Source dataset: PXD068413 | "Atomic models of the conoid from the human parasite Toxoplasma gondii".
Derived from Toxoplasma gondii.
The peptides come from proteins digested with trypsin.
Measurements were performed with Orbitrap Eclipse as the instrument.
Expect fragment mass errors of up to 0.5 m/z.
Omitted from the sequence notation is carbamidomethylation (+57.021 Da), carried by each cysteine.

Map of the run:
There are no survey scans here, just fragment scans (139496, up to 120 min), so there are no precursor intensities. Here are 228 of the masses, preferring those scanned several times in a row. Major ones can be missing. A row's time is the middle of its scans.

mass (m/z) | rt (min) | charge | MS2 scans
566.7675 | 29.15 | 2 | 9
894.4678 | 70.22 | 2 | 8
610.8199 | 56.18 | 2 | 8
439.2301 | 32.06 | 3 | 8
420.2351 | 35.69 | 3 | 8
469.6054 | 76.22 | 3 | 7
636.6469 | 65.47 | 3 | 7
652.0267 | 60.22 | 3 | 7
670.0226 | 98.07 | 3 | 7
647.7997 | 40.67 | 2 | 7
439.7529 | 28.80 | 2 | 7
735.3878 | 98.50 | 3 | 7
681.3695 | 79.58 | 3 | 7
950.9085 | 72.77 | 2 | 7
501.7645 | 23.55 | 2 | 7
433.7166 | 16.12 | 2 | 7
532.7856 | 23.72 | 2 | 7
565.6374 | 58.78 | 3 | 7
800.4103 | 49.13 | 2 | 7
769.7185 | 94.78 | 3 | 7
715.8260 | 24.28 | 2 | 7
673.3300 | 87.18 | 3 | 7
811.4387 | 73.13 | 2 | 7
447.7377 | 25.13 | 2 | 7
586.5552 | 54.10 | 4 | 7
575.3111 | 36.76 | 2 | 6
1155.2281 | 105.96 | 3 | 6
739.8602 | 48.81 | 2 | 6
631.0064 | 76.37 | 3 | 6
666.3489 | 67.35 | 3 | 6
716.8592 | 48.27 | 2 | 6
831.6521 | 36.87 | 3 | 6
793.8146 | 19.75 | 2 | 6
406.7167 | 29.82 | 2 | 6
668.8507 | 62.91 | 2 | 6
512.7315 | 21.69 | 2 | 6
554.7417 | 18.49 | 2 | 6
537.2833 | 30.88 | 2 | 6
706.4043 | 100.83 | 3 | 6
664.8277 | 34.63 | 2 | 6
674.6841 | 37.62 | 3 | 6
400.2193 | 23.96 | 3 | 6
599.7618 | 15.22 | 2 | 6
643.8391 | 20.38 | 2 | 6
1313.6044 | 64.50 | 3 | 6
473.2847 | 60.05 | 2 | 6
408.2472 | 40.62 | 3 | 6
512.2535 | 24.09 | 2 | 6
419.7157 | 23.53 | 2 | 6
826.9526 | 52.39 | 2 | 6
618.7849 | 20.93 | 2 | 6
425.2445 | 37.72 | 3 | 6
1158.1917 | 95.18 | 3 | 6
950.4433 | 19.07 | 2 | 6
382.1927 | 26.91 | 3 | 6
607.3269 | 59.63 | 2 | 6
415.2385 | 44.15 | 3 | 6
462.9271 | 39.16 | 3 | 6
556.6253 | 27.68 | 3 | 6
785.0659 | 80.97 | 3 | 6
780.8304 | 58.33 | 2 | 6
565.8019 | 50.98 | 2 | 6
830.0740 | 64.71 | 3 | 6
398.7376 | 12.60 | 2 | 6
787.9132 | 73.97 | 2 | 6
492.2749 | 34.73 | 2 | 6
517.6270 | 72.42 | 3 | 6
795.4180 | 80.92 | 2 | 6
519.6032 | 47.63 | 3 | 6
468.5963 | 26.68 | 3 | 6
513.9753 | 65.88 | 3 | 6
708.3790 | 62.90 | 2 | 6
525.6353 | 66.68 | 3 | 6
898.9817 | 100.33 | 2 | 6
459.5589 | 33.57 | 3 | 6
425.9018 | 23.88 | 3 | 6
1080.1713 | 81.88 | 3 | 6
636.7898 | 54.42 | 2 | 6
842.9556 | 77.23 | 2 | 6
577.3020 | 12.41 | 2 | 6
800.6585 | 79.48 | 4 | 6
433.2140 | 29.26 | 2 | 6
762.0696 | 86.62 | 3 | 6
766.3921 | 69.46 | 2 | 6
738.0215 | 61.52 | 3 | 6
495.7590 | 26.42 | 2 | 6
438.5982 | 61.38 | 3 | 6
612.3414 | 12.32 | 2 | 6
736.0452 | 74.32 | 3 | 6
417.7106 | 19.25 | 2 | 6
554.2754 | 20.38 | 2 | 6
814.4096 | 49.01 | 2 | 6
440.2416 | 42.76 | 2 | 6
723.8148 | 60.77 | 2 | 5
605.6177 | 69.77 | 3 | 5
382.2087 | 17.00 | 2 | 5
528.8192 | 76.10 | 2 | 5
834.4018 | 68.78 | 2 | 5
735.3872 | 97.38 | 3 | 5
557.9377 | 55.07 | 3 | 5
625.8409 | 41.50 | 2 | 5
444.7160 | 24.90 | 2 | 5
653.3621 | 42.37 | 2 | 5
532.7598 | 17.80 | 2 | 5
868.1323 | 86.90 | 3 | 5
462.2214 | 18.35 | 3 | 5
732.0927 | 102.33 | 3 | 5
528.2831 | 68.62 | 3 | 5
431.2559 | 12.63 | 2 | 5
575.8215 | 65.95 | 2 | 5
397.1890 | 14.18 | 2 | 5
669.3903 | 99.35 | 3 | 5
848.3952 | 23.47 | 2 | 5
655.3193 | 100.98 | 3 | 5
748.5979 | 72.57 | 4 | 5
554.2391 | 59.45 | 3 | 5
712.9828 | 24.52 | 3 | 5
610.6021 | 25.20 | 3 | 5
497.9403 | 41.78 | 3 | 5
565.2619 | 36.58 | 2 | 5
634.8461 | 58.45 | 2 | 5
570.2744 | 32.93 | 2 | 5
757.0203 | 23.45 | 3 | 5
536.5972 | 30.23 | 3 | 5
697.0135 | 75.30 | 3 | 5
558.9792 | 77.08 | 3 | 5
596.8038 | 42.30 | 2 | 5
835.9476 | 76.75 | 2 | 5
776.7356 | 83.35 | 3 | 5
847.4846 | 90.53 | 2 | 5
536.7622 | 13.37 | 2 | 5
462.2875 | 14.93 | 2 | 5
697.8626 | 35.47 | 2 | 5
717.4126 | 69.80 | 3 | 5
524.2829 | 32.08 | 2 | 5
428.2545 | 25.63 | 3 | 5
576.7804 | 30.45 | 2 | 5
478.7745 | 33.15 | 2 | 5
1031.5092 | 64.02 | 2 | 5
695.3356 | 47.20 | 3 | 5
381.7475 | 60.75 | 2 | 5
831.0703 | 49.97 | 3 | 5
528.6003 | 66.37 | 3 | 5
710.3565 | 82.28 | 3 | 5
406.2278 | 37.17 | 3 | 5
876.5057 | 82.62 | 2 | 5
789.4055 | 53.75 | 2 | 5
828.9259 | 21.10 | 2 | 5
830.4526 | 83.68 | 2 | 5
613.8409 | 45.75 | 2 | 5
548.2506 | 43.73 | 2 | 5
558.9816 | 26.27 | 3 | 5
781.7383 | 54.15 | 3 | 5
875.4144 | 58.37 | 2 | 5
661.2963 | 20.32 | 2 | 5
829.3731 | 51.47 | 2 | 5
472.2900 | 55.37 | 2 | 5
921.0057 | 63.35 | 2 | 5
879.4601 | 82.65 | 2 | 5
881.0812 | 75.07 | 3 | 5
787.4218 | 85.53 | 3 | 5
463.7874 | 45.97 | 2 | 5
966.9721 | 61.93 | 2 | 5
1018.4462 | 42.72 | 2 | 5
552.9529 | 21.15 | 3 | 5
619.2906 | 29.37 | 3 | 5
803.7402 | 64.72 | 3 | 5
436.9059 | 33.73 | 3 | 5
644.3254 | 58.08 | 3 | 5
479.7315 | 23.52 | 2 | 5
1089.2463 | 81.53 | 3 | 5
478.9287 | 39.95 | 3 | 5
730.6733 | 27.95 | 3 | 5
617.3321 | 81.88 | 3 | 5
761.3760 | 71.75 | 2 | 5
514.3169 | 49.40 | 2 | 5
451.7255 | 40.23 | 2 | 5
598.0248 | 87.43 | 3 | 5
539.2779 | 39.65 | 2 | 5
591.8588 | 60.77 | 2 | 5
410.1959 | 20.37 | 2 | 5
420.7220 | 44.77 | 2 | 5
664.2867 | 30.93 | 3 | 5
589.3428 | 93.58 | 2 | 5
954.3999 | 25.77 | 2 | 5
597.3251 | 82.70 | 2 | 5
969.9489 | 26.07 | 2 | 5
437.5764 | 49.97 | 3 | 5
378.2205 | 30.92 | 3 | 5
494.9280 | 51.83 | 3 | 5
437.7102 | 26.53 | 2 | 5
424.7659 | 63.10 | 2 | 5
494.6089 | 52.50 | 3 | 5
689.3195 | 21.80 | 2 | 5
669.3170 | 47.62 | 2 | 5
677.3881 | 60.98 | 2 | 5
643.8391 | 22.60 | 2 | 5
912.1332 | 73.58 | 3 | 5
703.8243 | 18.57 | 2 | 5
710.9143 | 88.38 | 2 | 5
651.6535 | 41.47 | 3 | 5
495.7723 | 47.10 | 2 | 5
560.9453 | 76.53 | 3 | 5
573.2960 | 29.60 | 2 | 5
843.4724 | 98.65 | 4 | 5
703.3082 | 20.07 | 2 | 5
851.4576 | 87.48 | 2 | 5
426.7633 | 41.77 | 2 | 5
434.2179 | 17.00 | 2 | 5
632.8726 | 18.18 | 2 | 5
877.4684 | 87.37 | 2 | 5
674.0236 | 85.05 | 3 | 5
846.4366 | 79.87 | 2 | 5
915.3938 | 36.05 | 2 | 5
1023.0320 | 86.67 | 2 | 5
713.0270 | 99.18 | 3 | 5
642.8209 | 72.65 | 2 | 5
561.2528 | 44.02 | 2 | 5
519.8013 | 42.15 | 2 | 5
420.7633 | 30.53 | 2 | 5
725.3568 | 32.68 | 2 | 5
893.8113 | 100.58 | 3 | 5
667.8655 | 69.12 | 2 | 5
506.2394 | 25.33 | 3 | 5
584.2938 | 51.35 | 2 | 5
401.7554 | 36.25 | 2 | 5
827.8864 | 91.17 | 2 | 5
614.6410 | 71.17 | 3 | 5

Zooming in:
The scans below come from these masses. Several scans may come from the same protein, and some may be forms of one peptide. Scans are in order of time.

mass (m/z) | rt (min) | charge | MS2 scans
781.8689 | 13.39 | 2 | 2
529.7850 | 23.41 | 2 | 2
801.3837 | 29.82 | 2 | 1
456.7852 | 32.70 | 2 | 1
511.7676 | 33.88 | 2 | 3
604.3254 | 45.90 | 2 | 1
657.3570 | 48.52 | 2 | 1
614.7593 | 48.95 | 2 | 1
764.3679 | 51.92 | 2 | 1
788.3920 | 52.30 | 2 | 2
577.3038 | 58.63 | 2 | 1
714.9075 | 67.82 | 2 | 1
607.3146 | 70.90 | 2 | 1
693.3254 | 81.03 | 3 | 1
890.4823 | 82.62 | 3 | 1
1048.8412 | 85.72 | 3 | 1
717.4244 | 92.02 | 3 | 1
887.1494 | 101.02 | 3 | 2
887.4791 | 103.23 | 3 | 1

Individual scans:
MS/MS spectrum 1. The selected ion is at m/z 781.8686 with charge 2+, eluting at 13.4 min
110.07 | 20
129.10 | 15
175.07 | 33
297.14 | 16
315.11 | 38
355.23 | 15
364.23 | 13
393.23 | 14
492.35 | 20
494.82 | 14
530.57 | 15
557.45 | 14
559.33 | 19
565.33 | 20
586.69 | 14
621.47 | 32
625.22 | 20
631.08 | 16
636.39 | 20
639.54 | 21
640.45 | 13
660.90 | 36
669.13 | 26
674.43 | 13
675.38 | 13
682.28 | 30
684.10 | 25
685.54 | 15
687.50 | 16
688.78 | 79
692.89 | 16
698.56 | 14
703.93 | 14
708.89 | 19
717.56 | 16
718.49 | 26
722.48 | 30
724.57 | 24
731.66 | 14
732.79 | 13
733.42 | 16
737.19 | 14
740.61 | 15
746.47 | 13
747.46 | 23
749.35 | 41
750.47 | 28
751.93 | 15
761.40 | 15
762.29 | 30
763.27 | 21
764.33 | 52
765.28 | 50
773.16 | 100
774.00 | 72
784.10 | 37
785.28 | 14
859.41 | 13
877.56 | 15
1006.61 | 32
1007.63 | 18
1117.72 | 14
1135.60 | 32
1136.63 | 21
Peak identities:
175.07  y1
492.35  y4
621.47  y5
749.35  y6
877.56  y7
1006.61  y8
1135.60  y9
717.56  y12 2+
315.11  b3
557.45  b5
859.41  y7-H2O
297.14  b3-H2O
773.16  precursor-H2O 2+
1007.63  y8 isotope
1136.63  y9 isotope
Top hit: EANLEEQKEESTR
Conf.: 0.99
Alternatives: none in contention
Source protein: K Homology domain-containing protein (TGME49_209210, S8FEY2)

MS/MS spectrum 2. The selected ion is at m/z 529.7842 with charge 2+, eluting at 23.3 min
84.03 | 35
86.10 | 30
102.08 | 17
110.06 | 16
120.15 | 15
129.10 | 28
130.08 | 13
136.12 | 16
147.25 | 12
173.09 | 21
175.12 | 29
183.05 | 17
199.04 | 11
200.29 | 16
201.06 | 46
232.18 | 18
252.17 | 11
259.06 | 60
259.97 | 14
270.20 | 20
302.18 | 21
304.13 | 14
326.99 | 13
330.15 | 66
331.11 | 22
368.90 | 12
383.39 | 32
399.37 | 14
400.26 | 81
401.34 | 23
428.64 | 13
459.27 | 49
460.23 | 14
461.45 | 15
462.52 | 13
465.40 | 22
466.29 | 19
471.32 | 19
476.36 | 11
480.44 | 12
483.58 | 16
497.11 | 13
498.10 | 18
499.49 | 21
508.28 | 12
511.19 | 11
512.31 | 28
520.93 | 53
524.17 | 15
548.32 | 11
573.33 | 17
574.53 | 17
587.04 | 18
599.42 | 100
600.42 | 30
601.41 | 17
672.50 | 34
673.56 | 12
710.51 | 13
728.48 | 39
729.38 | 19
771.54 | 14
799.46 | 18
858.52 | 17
Peak identities: none made
Top hit: not identified

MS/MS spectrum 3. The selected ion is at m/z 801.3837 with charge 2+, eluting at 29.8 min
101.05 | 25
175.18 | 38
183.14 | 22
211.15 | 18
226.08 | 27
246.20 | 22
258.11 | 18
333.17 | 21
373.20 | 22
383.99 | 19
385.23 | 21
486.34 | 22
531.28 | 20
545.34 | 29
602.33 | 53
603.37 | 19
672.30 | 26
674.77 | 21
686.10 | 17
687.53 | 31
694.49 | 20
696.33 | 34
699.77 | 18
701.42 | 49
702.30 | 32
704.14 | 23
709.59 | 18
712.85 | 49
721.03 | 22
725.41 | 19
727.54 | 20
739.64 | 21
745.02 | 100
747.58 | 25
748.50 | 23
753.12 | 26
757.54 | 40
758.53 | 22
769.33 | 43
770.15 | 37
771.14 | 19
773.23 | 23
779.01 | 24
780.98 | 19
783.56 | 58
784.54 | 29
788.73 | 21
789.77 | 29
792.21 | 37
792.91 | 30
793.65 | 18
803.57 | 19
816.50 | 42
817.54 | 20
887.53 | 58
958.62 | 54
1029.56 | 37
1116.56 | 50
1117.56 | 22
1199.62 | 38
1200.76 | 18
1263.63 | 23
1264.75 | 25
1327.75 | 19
Peak identities:
175.18  y1
333.17  y3
545.34  y5
602.33  y6
701.42  y7
816.50  y8
887.53  y9
958.62  y10
1029.56  y11
1116.56  y12
1263.63  y13
696.33  y14 2+
745.02  y15 2+
211.15  b2
486.34  b4
183.14  a2
792.21  precursor-H2O 2+
603.37  y6 isotope
817.54  y8 isotope
1117.56  y12 isotope
Top hit: LPQM[Oxidation]SAAADVGPDASR
Conf.: 0.99
Alternatives: none in contention
Source protein: Uncharacterized protein (TGME49_266435, S8G7E2)

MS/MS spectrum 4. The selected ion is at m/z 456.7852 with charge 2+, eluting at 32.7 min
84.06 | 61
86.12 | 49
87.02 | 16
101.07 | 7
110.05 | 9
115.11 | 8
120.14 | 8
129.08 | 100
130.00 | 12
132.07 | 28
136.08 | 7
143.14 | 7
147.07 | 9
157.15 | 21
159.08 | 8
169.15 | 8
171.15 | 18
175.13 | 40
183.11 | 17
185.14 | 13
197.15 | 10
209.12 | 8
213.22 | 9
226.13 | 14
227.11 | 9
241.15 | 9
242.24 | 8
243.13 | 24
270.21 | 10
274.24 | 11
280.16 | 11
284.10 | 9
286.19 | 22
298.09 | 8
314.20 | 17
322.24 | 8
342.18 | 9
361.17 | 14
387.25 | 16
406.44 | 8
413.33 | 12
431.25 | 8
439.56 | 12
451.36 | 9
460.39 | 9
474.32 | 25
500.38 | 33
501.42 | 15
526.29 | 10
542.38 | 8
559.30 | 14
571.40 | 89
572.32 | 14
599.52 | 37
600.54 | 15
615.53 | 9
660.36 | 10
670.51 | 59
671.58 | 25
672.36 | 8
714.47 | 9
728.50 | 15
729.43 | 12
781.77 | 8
Peak identities:
175.13  y1
274.24  y2
387.25  y3
500.38  y4
599.52  y5
670.51  y6
243.13  b2
314.20  b3
413.33  b4
526.29  b5
157.15  y1-H2O
226.13  b2-NH3
286.19  a3
86.12  imm L/I
501.42  y4 isotope
600.54  y5 isotope
671.58  y6 isotope
Top hit: NQAVLLVR
Conf.: 0.99
Alternatives: none in contention
Source protein: K Homology domain-containing protein (TGME49_209210, S8FEY2)

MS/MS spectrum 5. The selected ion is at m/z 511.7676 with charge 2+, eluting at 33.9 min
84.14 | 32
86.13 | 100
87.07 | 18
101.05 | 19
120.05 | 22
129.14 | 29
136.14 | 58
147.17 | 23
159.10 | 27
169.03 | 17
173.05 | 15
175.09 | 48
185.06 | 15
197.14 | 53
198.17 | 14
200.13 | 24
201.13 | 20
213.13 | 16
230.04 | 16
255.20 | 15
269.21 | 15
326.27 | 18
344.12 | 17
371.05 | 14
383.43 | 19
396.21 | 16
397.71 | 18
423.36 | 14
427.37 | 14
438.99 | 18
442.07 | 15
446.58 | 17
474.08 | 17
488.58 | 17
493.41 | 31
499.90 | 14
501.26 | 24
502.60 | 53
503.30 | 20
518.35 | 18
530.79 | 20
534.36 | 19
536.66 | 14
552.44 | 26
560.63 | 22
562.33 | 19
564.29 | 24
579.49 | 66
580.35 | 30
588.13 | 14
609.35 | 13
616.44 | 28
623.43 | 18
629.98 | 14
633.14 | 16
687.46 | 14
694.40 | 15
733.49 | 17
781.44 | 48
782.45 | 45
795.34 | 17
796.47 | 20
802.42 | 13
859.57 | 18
Peak identities:
175.09  y1
423.36  y3
552.44  y4
623.43  y5
694.40  y6
781.44  y7
534.36  y4-H2O
101.05  a1
502.60  precursor-H2O 2+
86.13  imm L/I
120.05  imm F
Top hit: QLSAAEFTR
Conf.: 0.99
Alternatives: none in contention
Source protein: Uncharacterized protein (TGME49_266435, S8G7E2)

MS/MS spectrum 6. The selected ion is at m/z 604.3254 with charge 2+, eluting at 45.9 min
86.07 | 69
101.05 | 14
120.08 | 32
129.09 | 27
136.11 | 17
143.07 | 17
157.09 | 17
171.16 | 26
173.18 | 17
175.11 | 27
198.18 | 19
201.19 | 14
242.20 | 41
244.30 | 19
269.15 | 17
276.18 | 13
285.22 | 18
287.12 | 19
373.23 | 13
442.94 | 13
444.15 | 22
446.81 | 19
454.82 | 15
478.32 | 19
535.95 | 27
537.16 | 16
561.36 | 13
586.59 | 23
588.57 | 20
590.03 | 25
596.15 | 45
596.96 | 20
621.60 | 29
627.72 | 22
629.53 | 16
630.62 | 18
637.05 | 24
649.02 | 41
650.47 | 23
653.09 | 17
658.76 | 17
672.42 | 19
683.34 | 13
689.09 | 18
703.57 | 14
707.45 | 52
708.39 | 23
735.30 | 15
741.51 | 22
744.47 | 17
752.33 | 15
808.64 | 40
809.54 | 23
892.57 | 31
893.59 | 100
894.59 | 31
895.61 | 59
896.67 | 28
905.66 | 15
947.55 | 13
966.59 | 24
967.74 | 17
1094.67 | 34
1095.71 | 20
Peak identities:
175.11  y1
276.18  y2
650.47  y5
707.45  y6
808.64  y7
895.61  y8
966.59  y9
1094.67  y11
171.16  b2
242.20  b3
373.23  y3-NH3
285.22  a4
120.08  imm F
708.39  y6 isotope
809.54  y7 isotope
896.67  y8 isotope
967.74  y9 isotope
1095.71  y11 isotope
Top hit: IGAASTGLFNTR
Conf.: 0.99
Alternatives: none in contention
Source protein: Uncharacterized protein (TGME49_266435, S8G7E2)

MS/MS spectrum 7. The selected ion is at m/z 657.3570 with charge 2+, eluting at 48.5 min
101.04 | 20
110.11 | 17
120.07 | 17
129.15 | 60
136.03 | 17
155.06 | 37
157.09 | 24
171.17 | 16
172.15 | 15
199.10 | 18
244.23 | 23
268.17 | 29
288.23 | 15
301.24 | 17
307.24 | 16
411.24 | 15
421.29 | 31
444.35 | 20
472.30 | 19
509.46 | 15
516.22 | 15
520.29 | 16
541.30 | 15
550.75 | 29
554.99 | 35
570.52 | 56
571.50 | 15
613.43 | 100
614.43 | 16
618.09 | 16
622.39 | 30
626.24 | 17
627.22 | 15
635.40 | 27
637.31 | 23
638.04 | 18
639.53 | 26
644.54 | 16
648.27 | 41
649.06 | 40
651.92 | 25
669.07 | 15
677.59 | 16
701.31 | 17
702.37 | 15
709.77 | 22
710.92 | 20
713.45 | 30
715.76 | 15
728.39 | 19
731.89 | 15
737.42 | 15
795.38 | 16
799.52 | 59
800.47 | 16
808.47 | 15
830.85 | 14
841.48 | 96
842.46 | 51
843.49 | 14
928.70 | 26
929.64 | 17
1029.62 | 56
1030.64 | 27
Peak identities:
288.23  y2
516.22  y4
613.43  y5
799.52  y7
928.70  y8
1029.62  y9
157.09  b2
701.31  b7
268.17  b3-NH3
129.15  a2
648.27  precursor-H2O 2+
614.43  y5 isotope
800.47  y7 isotope
929.64  y8 isotope
1030.64  y9 isotope
Top hit: GVQTESVPEVLR
Conf.: 0.99
Alternatives: none in contention
Source protein: Uncharacterized protein (TGME49_266435, S8G7E2)

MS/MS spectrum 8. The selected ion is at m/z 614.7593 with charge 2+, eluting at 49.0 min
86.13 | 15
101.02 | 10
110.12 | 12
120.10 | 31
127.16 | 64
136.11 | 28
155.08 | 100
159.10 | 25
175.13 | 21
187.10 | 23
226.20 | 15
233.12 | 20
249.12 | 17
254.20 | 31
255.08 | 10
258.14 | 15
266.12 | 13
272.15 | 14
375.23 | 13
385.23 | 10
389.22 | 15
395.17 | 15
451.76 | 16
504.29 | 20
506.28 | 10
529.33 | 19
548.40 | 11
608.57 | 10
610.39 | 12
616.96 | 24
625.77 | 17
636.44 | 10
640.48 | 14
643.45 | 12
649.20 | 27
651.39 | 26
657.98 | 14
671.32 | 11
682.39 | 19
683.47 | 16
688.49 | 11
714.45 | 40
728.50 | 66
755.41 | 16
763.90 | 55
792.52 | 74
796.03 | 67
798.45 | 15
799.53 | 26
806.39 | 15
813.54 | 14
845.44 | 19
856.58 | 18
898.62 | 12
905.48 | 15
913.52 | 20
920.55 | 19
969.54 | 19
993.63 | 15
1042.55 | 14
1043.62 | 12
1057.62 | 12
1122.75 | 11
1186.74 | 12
Peak identities:
175.13  y1
375.23  y3
504.29  y4
651.39  y5
798.45  y6
913.52  y7
1042.55  y8
187.10  b2
159.10  a2
120.10  imm F
1043.62  y8 isotope
Top hit: GEEDFFEAER
Conf.: 0.90
Alternatives: none in contention
Source protein: K Homology domain-containing protein (TGME49_209210, S8FEY2)

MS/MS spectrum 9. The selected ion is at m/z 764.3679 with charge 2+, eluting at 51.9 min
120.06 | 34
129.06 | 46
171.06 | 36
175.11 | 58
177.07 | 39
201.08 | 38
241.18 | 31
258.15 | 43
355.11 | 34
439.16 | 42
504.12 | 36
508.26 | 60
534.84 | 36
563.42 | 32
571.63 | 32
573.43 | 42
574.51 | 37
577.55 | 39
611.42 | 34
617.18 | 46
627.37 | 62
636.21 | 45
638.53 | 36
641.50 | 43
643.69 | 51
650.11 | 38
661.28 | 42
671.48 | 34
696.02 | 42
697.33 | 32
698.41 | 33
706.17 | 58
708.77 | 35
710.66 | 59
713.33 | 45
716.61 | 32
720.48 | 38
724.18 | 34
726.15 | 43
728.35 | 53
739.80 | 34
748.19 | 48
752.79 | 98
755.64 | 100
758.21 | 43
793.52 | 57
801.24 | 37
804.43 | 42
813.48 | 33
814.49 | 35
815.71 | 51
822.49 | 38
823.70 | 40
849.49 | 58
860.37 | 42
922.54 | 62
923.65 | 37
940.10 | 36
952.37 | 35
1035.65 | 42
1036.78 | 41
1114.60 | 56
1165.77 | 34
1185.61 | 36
Peak identities:
175.11  y1
508.26  y4
1114.60  y9
1185.61  y10
755.64  precursor-H2O 2+
Top hit: LASAAGCM[Oxidation]LEYIGR
Conf.: 0.90
Alternatives: none in contention
Source protein: K Homology domain-containing protein (TGME49_209210, S8FEY2)

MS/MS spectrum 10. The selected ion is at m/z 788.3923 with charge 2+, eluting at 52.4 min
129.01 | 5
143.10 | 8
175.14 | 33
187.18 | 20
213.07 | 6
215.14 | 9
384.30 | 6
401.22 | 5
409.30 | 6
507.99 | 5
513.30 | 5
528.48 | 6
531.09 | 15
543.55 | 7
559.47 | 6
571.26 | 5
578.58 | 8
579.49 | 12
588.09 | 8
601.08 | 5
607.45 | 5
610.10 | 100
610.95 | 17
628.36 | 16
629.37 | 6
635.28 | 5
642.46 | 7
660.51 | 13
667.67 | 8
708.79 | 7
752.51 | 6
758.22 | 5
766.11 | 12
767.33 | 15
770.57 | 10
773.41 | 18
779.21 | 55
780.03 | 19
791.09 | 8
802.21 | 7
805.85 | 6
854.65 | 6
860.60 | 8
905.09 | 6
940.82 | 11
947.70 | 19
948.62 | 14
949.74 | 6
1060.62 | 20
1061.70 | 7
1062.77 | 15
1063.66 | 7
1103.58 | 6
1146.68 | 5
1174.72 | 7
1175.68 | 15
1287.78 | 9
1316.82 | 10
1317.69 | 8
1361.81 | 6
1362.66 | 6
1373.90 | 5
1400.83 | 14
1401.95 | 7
Peak identities:
175.14  y1
409.30  y3
607.45  y5
1060.62  y9
531.09  y9 2+
1175.68  y10
1361.81  y12
215.14  b2
401.22  b4
579.49  y10-H2O 2+
187.18  a2
779.21  precursor-H2O 2+
1061.70  y9 isotope
1362.66  y12 isotope
Top hit: TIADDPNQNVVSFR
Conf.: 0.80
Alternatives: something unlisted [0.20]
Source protein: Uncharacterized protein (TGME49_266435, S8G7E2), if the peptide is right

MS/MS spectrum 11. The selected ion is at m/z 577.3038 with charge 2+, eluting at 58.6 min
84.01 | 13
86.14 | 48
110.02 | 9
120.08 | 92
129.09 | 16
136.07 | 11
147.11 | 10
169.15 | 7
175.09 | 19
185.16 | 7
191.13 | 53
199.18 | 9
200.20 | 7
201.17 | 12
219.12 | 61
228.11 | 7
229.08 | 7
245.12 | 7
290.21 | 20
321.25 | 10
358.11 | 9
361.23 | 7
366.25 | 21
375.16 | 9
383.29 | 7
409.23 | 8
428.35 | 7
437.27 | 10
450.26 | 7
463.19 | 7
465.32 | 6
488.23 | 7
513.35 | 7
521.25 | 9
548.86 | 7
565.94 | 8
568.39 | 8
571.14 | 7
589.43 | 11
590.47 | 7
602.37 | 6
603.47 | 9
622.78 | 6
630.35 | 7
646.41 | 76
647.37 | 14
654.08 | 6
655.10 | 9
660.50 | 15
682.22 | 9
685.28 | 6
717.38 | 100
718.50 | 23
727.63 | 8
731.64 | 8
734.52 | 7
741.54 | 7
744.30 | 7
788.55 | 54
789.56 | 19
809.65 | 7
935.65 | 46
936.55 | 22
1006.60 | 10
Peak identities:
175.09  y1
375.16  y3
488.23  y4
589.43  y5
646.41  y6
717.38  y7
788.55  y8
935.65  y9
1006.60  y10
219.12  b2
366.25  b3
437.27  b4
201.17  b2-H2O
191.13  a2
409.23  a4
568.39  precursor-H2O 2+
86.14  imm L/I
647.37  y6 isotope
718.50  y7 isotope
789.56  y8 isotope
936.55  y9 isotope
Top hit: FAFAAGTLAER
Conf.: 0.99
Alternatives: none in contention
Source protein: K Homology domain-containing protein (TGME49_209210, S8FEY2)

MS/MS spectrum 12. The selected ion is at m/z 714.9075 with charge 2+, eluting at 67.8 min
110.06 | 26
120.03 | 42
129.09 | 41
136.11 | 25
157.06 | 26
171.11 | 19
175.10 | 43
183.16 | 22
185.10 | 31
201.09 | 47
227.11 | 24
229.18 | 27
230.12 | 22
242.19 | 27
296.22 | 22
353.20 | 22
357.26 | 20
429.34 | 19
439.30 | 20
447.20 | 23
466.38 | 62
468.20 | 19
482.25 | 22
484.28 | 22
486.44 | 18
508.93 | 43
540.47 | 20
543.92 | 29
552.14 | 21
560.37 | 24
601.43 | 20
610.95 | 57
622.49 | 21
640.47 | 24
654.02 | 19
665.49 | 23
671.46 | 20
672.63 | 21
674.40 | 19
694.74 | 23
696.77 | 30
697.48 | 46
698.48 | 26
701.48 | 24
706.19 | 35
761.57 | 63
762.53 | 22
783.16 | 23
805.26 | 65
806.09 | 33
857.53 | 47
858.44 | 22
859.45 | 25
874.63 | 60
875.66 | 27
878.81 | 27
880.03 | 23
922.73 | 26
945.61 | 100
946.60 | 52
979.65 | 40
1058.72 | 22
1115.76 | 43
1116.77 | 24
Peak identities:
560.37  y5
674.40  y6
761.57  y7
874.63  y8
945.61  y9
1058.72  y10
1115.76  y11
201.09  b2
484.28  b5
429.34  y4-H2O
183.16  b2-H2O
296.22  b3-H2O
353.20  b4-H2O
466.38  b5-H2O
640.47  a7
706.19  precursor-H2O 2+
762.53  y7 isotope
875.66  y8 isotope
946.60  y9 isotope
1116.77  y11 isotope
Top hit: EALGLALSNIQATK
Conf.: 0.99
Alternatives: none in contention
Source protein: Uncharacterized protein (TGME49_266435, S8G7E2)

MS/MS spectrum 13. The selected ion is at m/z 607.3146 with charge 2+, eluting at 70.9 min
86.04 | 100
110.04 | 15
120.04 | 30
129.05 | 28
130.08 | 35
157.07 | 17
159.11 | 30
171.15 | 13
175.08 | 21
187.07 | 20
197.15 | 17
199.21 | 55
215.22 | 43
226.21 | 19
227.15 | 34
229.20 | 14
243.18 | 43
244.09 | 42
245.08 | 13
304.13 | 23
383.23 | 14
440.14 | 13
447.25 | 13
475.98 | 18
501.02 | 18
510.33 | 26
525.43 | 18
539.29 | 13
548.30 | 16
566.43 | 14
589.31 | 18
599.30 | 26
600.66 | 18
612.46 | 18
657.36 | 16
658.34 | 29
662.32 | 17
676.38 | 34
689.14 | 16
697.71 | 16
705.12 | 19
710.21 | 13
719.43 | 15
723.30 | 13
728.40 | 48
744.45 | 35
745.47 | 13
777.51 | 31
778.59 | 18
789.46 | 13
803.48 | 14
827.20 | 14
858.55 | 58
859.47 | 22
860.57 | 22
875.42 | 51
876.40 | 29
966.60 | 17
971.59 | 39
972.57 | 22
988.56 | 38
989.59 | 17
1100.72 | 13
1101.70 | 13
Peak identities:
175.08  y1
510.33  y4
657.36  y5
744.45  y6
858.55  y7
971.59  y8
1100.72  y9
243.18  b2
539.29  b5-H2O
215.22  a2
120.04  imm F
745.47  y6 isotope
859.47  y7 isotope
972.57  y8 isotope
Top hit: LELNSFSFTR
Conf.: 0.99
Alternatives: none in contention
Source protein: Uncharacterized protein (TGME49_266435, S8G7E2)

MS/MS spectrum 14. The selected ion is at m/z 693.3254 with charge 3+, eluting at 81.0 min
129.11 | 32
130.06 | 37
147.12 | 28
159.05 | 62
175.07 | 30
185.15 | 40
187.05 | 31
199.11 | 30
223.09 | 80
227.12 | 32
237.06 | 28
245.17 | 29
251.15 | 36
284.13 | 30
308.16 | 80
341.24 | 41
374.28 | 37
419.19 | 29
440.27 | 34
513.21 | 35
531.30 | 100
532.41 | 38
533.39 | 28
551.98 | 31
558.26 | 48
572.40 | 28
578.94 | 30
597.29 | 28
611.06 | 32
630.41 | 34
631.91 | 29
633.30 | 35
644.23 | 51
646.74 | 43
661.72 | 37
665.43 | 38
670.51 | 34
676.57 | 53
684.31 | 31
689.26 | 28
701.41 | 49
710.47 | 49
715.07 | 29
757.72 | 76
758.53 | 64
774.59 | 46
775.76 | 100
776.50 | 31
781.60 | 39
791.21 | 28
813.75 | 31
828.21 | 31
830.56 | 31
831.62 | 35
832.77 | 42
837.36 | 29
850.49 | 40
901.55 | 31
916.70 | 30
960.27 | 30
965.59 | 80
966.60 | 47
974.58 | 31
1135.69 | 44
Peak identities:
175.07  y1
374.28  y4
630.41  y6
701.41  y7
830.56  y8
901.55  y9
715.07  y14 2+
850.49  b8
689.26  b13 2+
419.19  b3-H2O
Top hit: ECFAAAAEVVEAEAQQAGAR
Conf.: 0.99
Alternatives: none in contention
Source protein: Uncharacterized protein (TGME49_266435, S8G7E2)

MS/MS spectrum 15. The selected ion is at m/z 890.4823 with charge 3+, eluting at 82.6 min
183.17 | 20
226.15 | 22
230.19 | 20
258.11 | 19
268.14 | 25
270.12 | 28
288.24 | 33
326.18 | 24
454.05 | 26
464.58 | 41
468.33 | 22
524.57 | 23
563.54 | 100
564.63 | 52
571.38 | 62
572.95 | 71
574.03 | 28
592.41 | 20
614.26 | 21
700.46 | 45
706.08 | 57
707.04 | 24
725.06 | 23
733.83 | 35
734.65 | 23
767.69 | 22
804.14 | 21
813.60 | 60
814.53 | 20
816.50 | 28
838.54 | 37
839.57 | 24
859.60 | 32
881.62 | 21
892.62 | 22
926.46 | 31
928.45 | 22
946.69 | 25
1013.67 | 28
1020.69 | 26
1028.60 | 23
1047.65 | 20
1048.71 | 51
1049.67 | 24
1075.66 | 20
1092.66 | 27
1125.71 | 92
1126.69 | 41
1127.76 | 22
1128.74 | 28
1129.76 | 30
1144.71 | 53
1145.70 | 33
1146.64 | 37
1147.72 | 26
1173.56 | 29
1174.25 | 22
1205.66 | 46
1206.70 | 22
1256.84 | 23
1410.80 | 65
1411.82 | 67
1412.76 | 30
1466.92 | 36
Peak identities:
816.50  y7
1028.60  y9
1125.71  y10
563.54  y10 2+
1410.80  y13
706.08  y13 2+
1173.56  y23 2+
592.41  b6
859.60  b9
946.69  b10
1146.64  b12
1205.66  b24 2+
1128.74  b12-H2O
1129.76  b12-NH3
1126.69  y10 isotope
1147.72  b12 isotope
1411.82  y13 isotope
Top hit: VPQPGLPVASLSLPSTPPDHQFSGLK
Conf.: 0.90
Alternatives: none in contention
Source protein: Uncharacterized protein (TGME49_266435, S8G7E2)

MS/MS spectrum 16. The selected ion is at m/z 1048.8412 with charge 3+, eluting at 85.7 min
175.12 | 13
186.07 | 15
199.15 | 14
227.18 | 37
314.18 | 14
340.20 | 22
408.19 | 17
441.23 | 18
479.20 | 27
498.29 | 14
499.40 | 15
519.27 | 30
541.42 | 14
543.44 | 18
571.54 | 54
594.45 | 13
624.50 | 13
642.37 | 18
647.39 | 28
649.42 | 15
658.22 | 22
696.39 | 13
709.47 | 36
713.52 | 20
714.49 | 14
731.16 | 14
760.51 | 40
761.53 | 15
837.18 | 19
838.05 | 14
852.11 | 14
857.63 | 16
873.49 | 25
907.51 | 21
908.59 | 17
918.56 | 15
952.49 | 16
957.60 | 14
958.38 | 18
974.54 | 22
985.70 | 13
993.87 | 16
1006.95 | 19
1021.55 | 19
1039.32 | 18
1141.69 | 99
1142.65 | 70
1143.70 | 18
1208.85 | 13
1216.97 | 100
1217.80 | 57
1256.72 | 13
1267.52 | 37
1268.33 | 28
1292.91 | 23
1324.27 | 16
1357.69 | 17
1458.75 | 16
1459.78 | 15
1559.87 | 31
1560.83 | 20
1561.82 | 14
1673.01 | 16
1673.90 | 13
Peak identities:
175.12  y1
519.27  y5
647.39  y6
760.51  y7
907.51  y8
1141.69  y10
571.54  y10 2+
1256.72  y11
1357.69  y12
1458.75  y13
1559.87  y14
1673.01  y15
837.18  y15 2+
957.60  y17 2+
1039.32  y18 2+
1216.97  y21 2+
1267.52  y22 2+
499.40  b5
713.52  b7
594.45  b6-H2O
696.39  b7-NH3
761.53  y7 isotope
1142.65  y10 isotope
1459.78  y13 isotope
1560.83  y14 isotope
1673.90  y15 isotope
Top hit: ANSPELTPEEYQLLTTTDPHFLQSAEGR
Conf.: 0.99
Alternatives: none in contention
Source protein: Uncharacterized protein (TGME49_266435, S8G7E2)

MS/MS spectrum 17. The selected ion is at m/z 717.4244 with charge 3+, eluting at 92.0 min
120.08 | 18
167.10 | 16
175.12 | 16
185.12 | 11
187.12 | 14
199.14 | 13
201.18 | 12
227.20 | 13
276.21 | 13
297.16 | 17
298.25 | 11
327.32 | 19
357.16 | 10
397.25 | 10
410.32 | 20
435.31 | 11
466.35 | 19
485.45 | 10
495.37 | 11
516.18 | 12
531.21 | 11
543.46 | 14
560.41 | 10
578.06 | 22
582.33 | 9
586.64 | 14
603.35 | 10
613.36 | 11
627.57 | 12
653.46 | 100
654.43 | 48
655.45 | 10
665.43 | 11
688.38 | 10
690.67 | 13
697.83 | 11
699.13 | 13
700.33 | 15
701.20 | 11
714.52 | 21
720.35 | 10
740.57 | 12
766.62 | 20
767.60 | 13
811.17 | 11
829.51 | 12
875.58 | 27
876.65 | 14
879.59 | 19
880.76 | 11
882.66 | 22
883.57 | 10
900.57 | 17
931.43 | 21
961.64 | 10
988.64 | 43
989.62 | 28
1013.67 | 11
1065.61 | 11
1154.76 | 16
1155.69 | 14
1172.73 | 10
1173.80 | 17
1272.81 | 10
Peak identities:
485.45  y4
653.46  y6
327.32  y6 2+
766.62  y7
879.59  y8
1065.61  y10
435.31  b4
875.58  b8
988.64  b9
543.46  b10 2+
1172.73  b11
578.06  b11-H2O 2+
627.57  b12-H2O 2+
740.57  b14-H2O 2+
227.20  b2 or y2-NH3
654.43  y6 isotope
767.60  y7 isotope
876.65  b8 isotope
880.76  y8 isotope
989.62  b9 isotope
Top hit: IIAHPDLDLPSVLIPAQLPK
Conf.: 0.99
Alternatives: none in contention
Source protein: Uncharacterized protein (TGME49_266435, S8G7E2)

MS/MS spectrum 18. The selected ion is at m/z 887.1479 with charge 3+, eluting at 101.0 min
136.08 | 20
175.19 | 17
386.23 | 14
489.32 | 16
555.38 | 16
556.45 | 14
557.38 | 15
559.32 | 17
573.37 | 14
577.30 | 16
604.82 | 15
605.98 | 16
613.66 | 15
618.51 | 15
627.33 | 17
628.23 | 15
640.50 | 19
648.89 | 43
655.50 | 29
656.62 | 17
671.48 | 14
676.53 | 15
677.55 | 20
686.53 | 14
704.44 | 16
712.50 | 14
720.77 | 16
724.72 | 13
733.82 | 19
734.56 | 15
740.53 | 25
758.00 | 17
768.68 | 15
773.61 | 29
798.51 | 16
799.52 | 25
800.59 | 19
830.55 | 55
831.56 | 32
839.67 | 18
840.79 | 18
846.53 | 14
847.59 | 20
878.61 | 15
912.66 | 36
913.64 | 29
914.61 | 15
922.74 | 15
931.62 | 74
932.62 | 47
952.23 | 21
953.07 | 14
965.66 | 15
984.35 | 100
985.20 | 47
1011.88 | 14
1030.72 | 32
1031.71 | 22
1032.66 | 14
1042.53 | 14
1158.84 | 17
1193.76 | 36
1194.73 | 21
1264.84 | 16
Peak identities:
175.19  y1
686.53  y6
773.61  y7
830.55  y8
931.62  y9
1030.72  y10
1193.76  y11
1264.84  y12
557.38  b5
799.52  b7
912.66  b8
613.66  b11 2+
648.89  b12 2+
136.08  imm Y
831.56  y8 isotope
932.62  y9 isotope
1031.71  y10 isotope
1194.73  y11 isotope
Top hit: KDLTVLEIPSEAVAYVTGSNGQVLR
Conf.: 0.99
Alternatives: none in contention
Source protein: K Homology domain-containing protein (TGME49_209210, S8FEY2)

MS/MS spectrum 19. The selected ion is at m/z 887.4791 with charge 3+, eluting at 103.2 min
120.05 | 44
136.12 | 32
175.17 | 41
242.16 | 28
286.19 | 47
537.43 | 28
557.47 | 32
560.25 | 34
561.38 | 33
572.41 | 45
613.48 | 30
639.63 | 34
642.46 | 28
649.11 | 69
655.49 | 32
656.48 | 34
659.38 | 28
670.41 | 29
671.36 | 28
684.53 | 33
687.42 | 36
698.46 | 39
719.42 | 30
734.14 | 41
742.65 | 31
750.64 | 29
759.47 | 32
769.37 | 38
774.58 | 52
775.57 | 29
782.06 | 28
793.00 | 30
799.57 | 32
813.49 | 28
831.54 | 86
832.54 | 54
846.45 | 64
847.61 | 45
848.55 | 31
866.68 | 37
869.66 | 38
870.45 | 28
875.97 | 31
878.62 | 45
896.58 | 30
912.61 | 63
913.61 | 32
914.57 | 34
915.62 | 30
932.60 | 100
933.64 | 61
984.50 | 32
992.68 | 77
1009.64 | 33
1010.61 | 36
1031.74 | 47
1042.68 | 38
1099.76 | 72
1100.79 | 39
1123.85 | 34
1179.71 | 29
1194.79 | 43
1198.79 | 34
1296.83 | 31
Compared with scan 18, the neutral mass is about 0.99 Da heavier. Shared peaks include scan 18's b5, b7, b8, b11 2+, b12 2+ and y1.
Peak identities:
175.17  y1
572.41  y5
687.42  y6
774.58  y7
831.54  y8
932.60  y9
1031.74  y10
1194.79  y11
557.47  b5
799.57  b7
912.61  b8
1009.64  b9
613.48  b11 2+
1296.83  b12
649.11  b12 2+
698.46  b13 2+
734.14  b14 2+
813.49  y8-H2O
642.46  a6
670.41  y6-NH3 or b6
136.12  imm Y
775.57  y7 isotope
832.54  y8 isotope
913.61  b8 isotope
933.64  y9 isotope
Top hit: KDLTVLEIPSEAVAYVTGSN[Deamidated]GQVLR
Conf.: 0.98
Alternatives: none in contention
Source protein: K Homology domain-containing protein (TGME49_209210, S8FEY2)

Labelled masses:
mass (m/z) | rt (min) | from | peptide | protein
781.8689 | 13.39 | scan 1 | EANLEEQKEESTR | K Homology domain-containing protein (S8FEY2)
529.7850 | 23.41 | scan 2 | unknown | -
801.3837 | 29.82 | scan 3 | LPQM[Oxidation]SAAADVGPDASR | Uncharacterized protein (S8G7E2)
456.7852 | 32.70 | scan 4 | NQAVLLVR | K Homology domain-containing protein (S8FEY2)
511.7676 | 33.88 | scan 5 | QLSAAEFTR | Uncharacterized protein (S8G7E2)
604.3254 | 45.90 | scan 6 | IGAASTGLFNTR | Uncharacterized protein (S8G7E2)
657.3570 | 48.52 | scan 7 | GVQTESVPEVLR | Uncharacterized protein (S8G7E2)
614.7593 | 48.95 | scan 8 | GEEDFFEAER | K Homology domain-containing protein (S8FEY2)
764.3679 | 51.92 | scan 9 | LASAAGCM[Oxidation]LEYIGR | K Homology domain-containing protein (S8FEY2)
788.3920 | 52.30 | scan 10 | TIADDPNQNVVSFR (uncertain) | Uncharacterized protein (S8G7E2), if the peptide is right
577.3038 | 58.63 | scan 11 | FAFAAGTLAER | K Homology domain-containing protein (S8FEY2)
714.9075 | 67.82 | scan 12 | EALGLALSNIQATK | Uncharacterized protein (S8G7E2)
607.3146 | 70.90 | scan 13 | LELNSFSFTR | Uncharacterized protein (S8G7E2)
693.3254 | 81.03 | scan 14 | ECFAAAAEVVEAEAQQAGAR | Uncharacterized protein (S8G7E2)
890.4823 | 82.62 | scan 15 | VPQPGLPVASLSLPSTPPDHQFSGLK | Uncharacterized protein (S8G7E2)
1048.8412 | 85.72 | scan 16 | ANSPELTPEEYQLLTTTDPHFLQSAEGR | Uncharacterized protein (S8G7E2)
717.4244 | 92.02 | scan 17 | IIAHPDLDLPSVLIPAQLPK | Uncharacterized protein (S8G7E2)
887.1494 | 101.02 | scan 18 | KDLTVLEIPSEAVAYVTGSNGQVLR | K Homology domain-containing protein (S8FEY2)
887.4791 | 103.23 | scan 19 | KDLTVLEIPSEAVAYVTGSN[Deamidated]GQVLR | K Homology domain-containing protein (S8FEY2)

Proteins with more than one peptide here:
- Scans 1, 4, 8, 9, 11, 18 and 19: 6 peptides of K Homology domain-containing protein (TGME49_209210, S8FEY2). These scans cover residues 280-304, 544-556, 583-607, 710-717 and 894-903 of its 1484 residues.
- Scans 3, 5, 6, 7, 12, 13, 14, 15, 16 and 17: 10 peptides of Uncharacterized protein (TGME49_266435, S8G7E2). These scans cover residues 336-351, 812-837, 974-1001, 1018-1026, 1172-1191, 1303-1314, 1865-1884, 3192-3205, 3367-3378 and 4065-4074 of its 4519 residues. Scan 10 may belong here too.